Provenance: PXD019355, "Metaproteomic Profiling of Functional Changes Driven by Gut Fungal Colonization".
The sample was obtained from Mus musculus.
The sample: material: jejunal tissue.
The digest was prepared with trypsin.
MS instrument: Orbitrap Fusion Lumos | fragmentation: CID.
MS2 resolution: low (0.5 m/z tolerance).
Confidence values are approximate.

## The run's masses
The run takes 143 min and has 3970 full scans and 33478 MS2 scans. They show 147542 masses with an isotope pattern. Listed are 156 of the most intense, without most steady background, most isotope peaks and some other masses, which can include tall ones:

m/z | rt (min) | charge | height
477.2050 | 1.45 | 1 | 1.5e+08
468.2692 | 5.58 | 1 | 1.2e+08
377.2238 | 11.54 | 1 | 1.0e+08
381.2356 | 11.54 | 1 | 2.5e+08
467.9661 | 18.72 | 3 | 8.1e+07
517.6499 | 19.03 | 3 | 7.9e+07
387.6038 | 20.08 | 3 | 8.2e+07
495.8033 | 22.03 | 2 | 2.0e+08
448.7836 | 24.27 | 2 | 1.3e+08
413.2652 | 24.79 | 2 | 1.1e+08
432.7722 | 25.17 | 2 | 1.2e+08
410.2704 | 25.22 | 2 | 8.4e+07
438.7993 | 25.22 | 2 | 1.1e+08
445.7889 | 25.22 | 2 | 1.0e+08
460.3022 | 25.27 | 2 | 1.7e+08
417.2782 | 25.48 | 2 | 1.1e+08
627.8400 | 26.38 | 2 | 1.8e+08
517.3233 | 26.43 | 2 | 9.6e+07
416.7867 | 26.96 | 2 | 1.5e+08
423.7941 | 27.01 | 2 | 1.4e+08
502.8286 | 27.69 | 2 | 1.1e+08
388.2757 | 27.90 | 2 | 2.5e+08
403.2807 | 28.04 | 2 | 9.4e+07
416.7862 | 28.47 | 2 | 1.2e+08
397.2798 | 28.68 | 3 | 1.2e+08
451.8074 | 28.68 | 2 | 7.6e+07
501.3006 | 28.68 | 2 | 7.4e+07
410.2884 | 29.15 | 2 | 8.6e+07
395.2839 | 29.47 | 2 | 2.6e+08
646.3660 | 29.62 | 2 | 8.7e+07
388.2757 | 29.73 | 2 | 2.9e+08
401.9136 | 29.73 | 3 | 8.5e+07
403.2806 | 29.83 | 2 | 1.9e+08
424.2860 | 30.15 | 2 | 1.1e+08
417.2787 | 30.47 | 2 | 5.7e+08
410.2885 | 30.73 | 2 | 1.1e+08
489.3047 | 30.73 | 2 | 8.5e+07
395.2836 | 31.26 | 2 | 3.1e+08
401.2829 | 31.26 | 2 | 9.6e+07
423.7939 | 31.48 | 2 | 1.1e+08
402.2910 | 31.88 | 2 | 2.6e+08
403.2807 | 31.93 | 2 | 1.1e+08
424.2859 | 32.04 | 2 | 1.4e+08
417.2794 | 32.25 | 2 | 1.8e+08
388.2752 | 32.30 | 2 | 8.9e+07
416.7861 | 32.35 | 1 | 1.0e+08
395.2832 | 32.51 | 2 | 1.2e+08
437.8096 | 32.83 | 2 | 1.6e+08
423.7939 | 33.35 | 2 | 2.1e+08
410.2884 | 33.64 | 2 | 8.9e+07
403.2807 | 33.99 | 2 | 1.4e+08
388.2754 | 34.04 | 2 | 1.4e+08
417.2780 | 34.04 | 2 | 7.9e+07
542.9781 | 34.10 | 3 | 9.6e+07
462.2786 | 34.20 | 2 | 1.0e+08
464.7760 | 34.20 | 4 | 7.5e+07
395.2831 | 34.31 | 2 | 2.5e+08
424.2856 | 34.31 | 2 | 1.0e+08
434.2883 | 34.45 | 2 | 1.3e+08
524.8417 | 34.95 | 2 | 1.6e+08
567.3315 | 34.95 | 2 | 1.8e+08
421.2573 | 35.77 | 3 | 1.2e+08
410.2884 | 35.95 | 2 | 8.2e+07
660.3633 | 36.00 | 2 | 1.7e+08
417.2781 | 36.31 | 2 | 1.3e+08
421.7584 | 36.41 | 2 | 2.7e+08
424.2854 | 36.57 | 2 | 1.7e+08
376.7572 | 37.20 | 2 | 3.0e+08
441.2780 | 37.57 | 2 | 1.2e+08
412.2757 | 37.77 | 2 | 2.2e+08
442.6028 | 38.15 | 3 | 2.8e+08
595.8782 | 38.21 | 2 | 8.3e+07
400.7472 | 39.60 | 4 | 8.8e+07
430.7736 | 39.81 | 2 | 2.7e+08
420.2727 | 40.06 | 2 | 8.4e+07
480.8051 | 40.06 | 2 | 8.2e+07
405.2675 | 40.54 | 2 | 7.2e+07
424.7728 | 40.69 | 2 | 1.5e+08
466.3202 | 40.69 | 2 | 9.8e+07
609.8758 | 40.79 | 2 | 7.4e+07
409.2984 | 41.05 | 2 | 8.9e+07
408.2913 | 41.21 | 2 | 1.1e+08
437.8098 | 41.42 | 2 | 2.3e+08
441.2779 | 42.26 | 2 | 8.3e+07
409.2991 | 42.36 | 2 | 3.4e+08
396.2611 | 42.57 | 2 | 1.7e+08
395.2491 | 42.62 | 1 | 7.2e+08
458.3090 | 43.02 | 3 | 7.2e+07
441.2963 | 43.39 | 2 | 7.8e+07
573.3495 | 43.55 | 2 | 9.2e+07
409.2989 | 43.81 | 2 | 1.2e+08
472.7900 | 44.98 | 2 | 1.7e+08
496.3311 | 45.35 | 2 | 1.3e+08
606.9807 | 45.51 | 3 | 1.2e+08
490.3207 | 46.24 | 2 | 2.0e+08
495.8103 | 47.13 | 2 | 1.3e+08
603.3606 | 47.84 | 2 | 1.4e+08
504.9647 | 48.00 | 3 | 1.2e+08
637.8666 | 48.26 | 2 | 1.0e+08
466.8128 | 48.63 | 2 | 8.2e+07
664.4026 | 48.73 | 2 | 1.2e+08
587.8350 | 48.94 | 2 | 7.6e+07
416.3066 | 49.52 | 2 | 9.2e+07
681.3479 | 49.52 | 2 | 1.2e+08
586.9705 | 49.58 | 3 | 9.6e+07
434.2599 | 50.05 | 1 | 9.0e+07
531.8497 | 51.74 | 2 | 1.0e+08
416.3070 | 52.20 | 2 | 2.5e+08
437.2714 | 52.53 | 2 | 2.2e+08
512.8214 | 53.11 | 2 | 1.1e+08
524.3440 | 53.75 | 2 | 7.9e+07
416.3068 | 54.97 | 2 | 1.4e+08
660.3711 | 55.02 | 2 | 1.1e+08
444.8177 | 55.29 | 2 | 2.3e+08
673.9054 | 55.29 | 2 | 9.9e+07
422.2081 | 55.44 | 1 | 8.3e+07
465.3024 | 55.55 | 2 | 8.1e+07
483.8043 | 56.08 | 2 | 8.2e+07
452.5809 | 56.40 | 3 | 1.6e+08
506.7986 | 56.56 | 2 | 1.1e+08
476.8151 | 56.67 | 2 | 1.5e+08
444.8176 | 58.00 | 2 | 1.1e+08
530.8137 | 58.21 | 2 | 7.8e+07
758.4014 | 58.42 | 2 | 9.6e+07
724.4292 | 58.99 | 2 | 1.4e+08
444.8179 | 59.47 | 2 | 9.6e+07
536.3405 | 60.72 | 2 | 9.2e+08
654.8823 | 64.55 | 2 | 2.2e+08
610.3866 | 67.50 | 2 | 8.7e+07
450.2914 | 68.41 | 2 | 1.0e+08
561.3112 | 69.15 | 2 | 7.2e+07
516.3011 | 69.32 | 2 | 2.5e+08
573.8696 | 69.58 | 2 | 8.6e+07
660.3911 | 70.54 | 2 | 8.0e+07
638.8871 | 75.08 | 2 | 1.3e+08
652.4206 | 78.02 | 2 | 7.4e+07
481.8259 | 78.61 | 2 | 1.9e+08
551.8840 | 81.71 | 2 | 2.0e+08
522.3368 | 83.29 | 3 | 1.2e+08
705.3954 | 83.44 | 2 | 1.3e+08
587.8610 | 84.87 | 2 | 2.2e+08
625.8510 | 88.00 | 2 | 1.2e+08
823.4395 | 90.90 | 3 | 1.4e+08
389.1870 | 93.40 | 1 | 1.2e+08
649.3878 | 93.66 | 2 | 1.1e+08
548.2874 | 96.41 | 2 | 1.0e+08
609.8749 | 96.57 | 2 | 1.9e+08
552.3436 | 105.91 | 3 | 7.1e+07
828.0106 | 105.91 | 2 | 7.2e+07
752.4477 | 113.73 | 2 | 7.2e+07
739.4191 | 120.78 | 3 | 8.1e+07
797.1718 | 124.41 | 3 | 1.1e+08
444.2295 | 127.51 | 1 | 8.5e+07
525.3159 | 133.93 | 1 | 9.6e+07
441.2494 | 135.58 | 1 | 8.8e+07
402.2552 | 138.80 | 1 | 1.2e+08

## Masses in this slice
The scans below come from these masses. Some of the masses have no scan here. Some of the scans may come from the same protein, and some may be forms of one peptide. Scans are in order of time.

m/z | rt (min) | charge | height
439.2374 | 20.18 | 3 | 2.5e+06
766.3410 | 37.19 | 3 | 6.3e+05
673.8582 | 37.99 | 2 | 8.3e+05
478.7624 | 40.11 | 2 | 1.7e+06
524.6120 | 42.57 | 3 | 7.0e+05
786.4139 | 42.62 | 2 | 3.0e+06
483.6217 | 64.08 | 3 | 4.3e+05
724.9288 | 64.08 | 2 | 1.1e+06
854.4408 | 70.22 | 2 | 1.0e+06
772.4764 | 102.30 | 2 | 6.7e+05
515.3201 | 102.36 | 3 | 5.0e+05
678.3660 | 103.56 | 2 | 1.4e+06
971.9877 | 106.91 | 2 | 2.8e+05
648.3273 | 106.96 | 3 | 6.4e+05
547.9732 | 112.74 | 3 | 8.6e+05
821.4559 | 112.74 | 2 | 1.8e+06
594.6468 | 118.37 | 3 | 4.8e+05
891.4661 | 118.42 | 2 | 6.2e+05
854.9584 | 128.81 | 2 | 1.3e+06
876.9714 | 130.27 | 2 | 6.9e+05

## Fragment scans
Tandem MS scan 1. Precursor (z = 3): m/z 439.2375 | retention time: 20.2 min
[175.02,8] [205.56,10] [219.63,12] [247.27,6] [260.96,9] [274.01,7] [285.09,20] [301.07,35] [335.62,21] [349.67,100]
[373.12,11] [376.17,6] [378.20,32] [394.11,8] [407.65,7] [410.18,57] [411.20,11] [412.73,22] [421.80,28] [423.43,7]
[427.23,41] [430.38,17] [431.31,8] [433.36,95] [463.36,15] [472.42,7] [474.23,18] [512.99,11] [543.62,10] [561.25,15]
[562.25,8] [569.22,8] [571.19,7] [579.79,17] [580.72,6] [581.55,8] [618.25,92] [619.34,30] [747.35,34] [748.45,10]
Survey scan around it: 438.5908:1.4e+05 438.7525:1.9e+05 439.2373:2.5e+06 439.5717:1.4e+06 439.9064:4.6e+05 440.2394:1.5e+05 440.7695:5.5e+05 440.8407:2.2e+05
Leading candidate: (tmt)-AHMEGSTVVR, very high
What each peak is:
175.02 → y1
219.63 → b2++
274.01 → y2
285.09 → b3++
301.07 → b1
349.67 → b4++
373.12 → y3
378.20 → b5++
410.18 → a2
412.73 → b6-H2O++
421.80 → b6++
433.36 → prec-H2O+++
463.36 → b7-H2O++
472.42 → b7++
474.23 → y4
561.25 → y5
569.22 → b3
571.19 → b9++
618.25 → y6
619.34 → y6 M+1
747.35 → y7
748.45 → y7 M+1

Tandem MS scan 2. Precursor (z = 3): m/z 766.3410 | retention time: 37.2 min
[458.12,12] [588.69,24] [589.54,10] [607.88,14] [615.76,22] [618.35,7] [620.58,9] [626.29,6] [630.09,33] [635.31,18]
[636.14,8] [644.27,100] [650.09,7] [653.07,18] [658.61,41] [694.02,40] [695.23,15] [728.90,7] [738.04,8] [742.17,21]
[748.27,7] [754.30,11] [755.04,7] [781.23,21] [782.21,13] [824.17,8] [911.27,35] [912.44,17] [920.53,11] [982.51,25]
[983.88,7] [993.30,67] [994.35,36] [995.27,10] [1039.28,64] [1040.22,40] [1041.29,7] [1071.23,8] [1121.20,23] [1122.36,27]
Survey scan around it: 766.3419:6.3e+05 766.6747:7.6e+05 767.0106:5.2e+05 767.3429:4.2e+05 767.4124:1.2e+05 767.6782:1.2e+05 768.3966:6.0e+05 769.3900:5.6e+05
Leading candidate: (tmt)-IDC(cam)YPDQHGASETSC(cam)TAR, very high
What each peak is:
458.12 → b2
588.69 → y11++
618.35 → b3
630.09 → b8++
653.07 → y12++
658.61 → b9++
694.02 → b10++
695.23 → y6
781.23 → b4
782.21 → b4 M+1
824.17 → y7
911.27 → y8
912.44 → y8 M+1
920.53 → y16++
993.30 → b6
994.35 → b6 M+1
1039.28 → y10
1040.22 → y10 M+1

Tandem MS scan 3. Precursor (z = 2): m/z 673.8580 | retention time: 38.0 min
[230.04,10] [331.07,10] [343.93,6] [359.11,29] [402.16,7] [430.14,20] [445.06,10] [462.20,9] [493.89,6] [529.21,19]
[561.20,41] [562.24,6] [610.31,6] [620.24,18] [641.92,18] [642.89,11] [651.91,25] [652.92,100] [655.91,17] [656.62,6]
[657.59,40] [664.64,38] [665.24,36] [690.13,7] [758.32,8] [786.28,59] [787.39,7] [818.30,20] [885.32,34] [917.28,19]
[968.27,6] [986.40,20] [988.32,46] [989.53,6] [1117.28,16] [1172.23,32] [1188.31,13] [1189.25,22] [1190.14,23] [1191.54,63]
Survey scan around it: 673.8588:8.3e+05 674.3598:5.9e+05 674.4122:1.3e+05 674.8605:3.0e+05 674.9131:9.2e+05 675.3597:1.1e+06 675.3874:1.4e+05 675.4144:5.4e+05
Leading candidate: (tmt)-EAVQEVTGER, very high
What each peak is:
331.07 → a1
343.93 → y3-NH3
359.11 → b1
402.16 → a2
430.14 → b2
445.06 → y4-NH3
462.20 → y4
529.21 → b3
561.20 → y5
562.24 → y5 M+1
664.64 → prec-H2O++
690.13 → y6
758.32 → a5
786.28 → b5
787.39 → b5 M+1
818.30 → y7
885.32 → b6
917.28 → y8
968.27 → b7-H2O
986.40 → b7
988.32 → y9

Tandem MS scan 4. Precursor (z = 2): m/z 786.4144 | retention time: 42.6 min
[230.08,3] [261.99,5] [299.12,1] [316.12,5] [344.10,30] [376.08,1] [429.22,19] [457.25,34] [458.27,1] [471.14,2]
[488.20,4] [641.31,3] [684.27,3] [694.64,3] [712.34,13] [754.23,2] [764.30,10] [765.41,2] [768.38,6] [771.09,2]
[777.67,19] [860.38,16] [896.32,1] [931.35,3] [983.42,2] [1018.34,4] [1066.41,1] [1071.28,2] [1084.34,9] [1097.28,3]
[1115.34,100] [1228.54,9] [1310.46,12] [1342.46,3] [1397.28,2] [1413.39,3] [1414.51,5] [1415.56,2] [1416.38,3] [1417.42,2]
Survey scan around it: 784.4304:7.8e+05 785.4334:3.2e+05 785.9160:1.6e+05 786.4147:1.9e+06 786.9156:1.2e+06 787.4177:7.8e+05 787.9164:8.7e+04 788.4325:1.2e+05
Leading candidate: (tmt)-NIPSAPSSTPESR, very high
What each peak is:
261.99 → y2
316.12 → a1
344.10 → b1
429.22 → a2
457.25 → b2
458.27 → b2 M+1
471.14 → y4-NH3
488.20 → y4
641.31 → b4
684.27 → a5
712.34 → b5
860.38 → y8
896.32 → b7
931.35 → y9
983.42 → b8
1018.34 → y10
1066.41 → b9-H2O
1084.34 → b9
1115.34 → y11
1228.54 → y12
1310.46 → b11

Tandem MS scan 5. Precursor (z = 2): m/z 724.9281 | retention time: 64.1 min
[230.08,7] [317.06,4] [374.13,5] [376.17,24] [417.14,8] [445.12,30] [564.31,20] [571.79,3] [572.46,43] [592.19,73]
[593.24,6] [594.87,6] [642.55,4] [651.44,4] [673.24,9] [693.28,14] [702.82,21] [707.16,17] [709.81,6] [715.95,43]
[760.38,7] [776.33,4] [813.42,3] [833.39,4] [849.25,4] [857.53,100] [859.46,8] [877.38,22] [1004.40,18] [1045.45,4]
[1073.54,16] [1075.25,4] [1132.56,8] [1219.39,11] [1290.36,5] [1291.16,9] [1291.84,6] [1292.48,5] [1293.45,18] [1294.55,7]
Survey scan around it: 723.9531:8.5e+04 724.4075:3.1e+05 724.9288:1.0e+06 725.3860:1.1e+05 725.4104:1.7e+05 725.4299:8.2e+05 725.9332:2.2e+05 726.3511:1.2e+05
Leading candidate: (tmt)-SGAFPSTPVK(tmt), very high
What each peak is:
317.06 → b1
374.13 → b2
376.17 → y1
417.14 → a3
445.12 → b3
564.31 → a4
572.46 → y3
592.19 → b4
593.24 → b4 M+1
673.24 → y4
715.95 → prec-H2O++
760.38 → y5
776.33 → b6
857.53 → y6
859.46 → b7-H2O
877.38 → b7
1004.40 → y7
1045.45 → a9
1073.54 → b9
1132.56 → y9

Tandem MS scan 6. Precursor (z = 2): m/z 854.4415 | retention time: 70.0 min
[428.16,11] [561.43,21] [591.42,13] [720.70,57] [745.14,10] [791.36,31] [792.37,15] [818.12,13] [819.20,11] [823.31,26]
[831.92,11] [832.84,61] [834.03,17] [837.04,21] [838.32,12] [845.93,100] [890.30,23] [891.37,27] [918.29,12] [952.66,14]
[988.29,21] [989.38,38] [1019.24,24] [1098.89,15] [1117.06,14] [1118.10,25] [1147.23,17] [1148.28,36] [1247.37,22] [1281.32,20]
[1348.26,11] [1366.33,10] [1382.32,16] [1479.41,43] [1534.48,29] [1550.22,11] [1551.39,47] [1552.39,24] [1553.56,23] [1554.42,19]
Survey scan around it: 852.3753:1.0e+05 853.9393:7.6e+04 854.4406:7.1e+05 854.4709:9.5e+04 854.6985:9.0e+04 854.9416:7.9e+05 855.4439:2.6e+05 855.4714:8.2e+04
Relative to scan 3, the neutral mass is about 361.17 Da heavier. Recurring here: scan 3's y5, y7 and y9. Shifted by that mass: scan 3's b2 to 791.36 (b5 here), b3 to 890.30 (b6 here).
Leading candidate: (tmt)-PTYEAVQEVTGER, very high
What each peak is:
428.16 → b2
561.43 → y5
591.42 → b3
791.36 → b5
792.37 → b5 M+1
818.12 → y7
890.30 → b6
988.29 → y9

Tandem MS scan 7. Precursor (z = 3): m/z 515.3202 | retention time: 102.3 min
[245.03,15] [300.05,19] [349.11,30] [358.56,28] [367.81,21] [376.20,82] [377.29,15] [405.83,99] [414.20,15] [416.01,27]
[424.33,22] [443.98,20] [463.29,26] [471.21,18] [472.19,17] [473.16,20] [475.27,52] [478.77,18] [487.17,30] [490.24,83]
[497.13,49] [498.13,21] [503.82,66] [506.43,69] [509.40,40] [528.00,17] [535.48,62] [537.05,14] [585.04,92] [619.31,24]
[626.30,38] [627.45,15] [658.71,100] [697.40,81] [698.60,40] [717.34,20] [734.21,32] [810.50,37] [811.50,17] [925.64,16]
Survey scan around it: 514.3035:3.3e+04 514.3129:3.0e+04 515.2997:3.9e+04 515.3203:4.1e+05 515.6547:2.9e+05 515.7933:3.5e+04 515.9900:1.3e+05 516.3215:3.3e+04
Leading candidate: (tmt)-GLLIALDENK(tmt), very high
What each peak is:
349.11 → b5++
367.81 → y4++
376.20 → y1
377.29 → y1 M+1
405.83 → b6++
424.33 → y5++
463.29 → b7++
473.16 → y2-NH3
490.24 → y2
509.40 → prec-H2O+++
528.00 → b8++
585.04 → b9++
619.31 → y3
626.30 → b4
627.45 → b4 M+1
697.40 → b5
698.60 → b5 M+1
717.34 → y4-NH3
734.21 → y4
810.50 → b6
811.50 → b6 M+1
925.64 → b7

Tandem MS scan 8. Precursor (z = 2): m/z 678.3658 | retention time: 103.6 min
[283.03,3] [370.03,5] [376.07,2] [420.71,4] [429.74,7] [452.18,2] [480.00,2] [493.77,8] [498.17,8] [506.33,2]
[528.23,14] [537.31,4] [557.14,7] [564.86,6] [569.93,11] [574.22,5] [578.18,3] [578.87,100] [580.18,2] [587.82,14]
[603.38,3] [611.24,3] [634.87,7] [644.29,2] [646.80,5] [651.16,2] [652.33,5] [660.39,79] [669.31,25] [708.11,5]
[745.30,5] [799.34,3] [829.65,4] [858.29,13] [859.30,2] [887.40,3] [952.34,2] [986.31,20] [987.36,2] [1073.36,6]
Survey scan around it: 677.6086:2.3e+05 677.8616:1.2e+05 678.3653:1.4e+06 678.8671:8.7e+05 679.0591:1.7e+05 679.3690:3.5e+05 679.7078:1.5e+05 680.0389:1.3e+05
Leading candidate: (tmt)-LDVSTLQSTY, very high
What each peak is:
283.03 → y2
370.03 → y3
480.00 → y4-H2O
498.17 → y4
557.14 → b3
611.24 → y5
644.29 → b4
669.31 → prec-H2O++
745.30 → b5
799.34 → y7
858.29 → b6
859.30 → b6 M+1
986.31 → b7
987.36 → b7 M+1
1073.36 → b8

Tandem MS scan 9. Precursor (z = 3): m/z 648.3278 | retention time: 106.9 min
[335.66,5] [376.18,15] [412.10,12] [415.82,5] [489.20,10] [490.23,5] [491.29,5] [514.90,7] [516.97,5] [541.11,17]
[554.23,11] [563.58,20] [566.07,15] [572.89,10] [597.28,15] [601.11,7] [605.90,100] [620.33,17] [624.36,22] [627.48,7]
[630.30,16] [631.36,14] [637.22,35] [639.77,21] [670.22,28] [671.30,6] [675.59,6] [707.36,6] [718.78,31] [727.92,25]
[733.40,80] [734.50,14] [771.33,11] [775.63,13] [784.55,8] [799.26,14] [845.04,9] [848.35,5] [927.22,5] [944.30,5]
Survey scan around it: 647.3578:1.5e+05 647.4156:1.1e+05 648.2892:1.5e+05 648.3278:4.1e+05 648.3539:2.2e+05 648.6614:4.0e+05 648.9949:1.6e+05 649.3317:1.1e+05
Leading candidate: (tmt)-GGYILPWQEPAMNTH, very high
What each peak is:
335.66 → y6++
489.20 → b3-H2O
572.89 → b8++
605.90 → y10++
620.33 → b4
637.22 → b9++
670.22 → y6
671.30 → y6 M+1
718.78 → y12++
733.40 → b5
734.50 → b5 M+1
799.26 → y7
927.22 → y8

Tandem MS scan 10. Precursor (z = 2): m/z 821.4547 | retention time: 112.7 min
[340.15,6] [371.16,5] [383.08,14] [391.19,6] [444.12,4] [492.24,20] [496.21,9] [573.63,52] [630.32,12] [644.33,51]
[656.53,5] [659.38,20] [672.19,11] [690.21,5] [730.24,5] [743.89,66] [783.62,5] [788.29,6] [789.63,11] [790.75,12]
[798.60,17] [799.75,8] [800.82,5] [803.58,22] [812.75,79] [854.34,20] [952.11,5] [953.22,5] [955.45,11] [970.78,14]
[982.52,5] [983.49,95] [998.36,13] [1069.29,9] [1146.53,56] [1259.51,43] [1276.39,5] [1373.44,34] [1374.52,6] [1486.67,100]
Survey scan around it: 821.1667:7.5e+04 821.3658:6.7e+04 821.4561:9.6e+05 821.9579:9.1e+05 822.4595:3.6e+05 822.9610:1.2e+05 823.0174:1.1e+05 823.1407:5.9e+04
Leading candidate: (tmt)-TLEAPLEYINLH, very high
What each peak is:
383.08 → y3
444.12 → b2
496.21 → y4
644.33 → b4
656.53 → y11++
659.38 → y5
788.29 → y6
812.75 → prec-H2O++
854.34 → b6
955.45 → a7
983.49 → b7
998.36 → y8
1069.29 → y9
1146.53 → b8
1259.51 → b9
1373.44 → b10
1374.52 → b10 M+1
1486.67 → b11

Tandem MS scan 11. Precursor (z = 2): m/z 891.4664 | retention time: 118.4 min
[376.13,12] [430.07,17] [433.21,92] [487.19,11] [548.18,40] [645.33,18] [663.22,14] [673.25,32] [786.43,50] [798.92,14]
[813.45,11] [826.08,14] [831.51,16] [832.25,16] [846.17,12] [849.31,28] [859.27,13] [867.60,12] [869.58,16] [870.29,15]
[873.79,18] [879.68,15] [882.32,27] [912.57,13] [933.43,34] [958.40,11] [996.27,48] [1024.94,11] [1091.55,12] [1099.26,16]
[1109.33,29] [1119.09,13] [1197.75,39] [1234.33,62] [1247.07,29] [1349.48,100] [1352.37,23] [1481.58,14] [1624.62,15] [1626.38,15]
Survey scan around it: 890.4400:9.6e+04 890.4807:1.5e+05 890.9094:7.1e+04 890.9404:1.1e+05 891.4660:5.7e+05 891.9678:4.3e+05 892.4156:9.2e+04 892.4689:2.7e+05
Leading candidate: (tmt)-AEGWLFWDDGK(tmt), very high
What each peak is:
376.13 → y1
430.07 → b2
433.21 → y2
487.19 → b3
548.18 → y3
645.33 → a4 or y4-H2O
663.22 → y4
673.25 → b4
786.43 → b5
832.25 → y5-NH3
849.31 → y5
882.32 → prec-H2O++
933.43 → b6
996.27 → y6
1091.55 → y7-H2O or a7
1109.33 → y7
1234.33 → b8
1349.48 → b9
1352.37 → y9
1481.58 → y10

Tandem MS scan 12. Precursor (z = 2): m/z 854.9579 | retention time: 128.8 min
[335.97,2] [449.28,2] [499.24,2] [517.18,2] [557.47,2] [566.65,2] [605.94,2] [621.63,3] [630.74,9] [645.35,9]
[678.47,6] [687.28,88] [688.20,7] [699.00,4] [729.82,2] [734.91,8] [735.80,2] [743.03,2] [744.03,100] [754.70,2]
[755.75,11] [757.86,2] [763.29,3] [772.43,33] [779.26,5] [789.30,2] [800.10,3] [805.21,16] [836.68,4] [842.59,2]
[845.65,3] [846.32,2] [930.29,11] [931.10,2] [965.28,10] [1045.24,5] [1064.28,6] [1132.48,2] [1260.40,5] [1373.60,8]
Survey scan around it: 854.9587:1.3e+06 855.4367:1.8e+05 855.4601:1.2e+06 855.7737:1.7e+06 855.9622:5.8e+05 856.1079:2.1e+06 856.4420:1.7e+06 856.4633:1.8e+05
Leading candidate: (tmt)-GTGTVVWDSQLLGF, very high
What each peak is:
335.97 → y3
645.35 → b5
744.03 → b6
779.26 → y7
930.29 → b7
931.10 → b7 M+1
965.28 → y8
1045.24 → b8
1064.28 → y9
1132.48 → b9
1260.40 → b10
1373.60 → b11

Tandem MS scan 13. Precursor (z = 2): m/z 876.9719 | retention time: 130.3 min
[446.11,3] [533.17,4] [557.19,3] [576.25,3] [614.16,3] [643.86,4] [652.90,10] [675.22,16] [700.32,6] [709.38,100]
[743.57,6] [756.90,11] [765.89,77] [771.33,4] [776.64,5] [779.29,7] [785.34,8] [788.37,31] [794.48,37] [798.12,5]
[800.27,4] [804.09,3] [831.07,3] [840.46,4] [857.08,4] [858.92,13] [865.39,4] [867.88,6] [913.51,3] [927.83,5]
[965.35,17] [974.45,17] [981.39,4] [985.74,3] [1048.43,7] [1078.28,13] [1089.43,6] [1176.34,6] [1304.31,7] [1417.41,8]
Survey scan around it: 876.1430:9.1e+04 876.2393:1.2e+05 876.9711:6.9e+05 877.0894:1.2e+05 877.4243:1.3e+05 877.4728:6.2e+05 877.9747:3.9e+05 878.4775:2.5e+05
Leading candidate: (tmt)-STGTVIWDSQLLGF, very high
What each peak is:
576.25 → b4
675.22 → b5
771.33 → b6-NH3
779.29 → y7
788.37 → b6
867.88 → prec-H2O++
965.35 → y8
974.45 → b7
1078.28 → y9
1089.43 → b8
1176.34 → b9

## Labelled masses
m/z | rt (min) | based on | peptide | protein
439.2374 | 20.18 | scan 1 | (tmt)-AHMEGSTVVR | Mgam
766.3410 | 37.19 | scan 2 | (tmt)-IDC(cam)YPDQHGASETSC(cam)TAR | Mgam
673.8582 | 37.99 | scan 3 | (tmt)-EAVQEVTGER | Mgam
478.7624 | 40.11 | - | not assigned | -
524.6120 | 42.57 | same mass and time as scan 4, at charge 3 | (tmt)-NIPSAPSSTPESR | Mgam
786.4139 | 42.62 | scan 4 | (tmt)-NIPSAPSSTPESR | Mgam
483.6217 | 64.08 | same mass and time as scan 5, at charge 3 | (tmt)-SGAFPSTPVK(tmt) | Mgam
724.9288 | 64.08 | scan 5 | (tmt)-SGAFPSTPVK(tmt) | Mgam
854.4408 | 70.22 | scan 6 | (tmt)-PTYEAVQEVTGER | Mgam
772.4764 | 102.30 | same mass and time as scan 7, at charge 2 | (tmt)-GLLIALDENK(tmt) | Mgam
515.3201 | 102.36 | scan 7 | (tmt)-GLLIALDENK(tmt) | Mgam
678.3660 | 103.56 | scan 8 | (tmt)-LDVSTLQSTY | Mgam
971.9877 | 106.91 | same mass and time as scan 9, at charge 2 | (tmt)-GGYILPWQEPAMNTH | Mgam
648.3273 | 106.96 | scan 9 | (tmt)-GGYILPWQEPAMNTH | Mgam
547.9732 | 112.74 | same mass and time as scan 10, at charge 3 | (tmt)-TLEAPLEYINLH | Mgam
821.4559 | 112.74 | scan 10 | (tmt)-TLEAPLEYINLH | Mgam
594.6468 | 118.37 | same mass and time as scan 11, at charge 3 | (tmt)-AEGWLFWDDGK(tmt) | Mgam
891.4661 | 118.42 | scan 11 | (tmt)-AEGWLFWDDGK(tmt) | Mgam
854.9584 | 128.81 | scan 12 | (tmt)-GTGTVVWDSQLLGF | Mgam
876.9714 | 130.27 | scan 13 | (tmt)-STGTVIWDSQLLGF | Mgam

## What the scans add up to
- Scans 1, 2, 3, 4, 5, 6, 7, 8, 9, 10, 11, 12 and 13: 13 peptides of Sucrase-isomaltase, intestinal (Mgam, A0A571BF69). These scans cover residues 1969-1982, 2361-2373, 2495-2504, 2604-2613, 2645-2654, 2727-2744, 2790-2799, 2832-2844, 2863-2876, 3462-3473, 3476-3490 and 3509-3519 of its 3616 residues.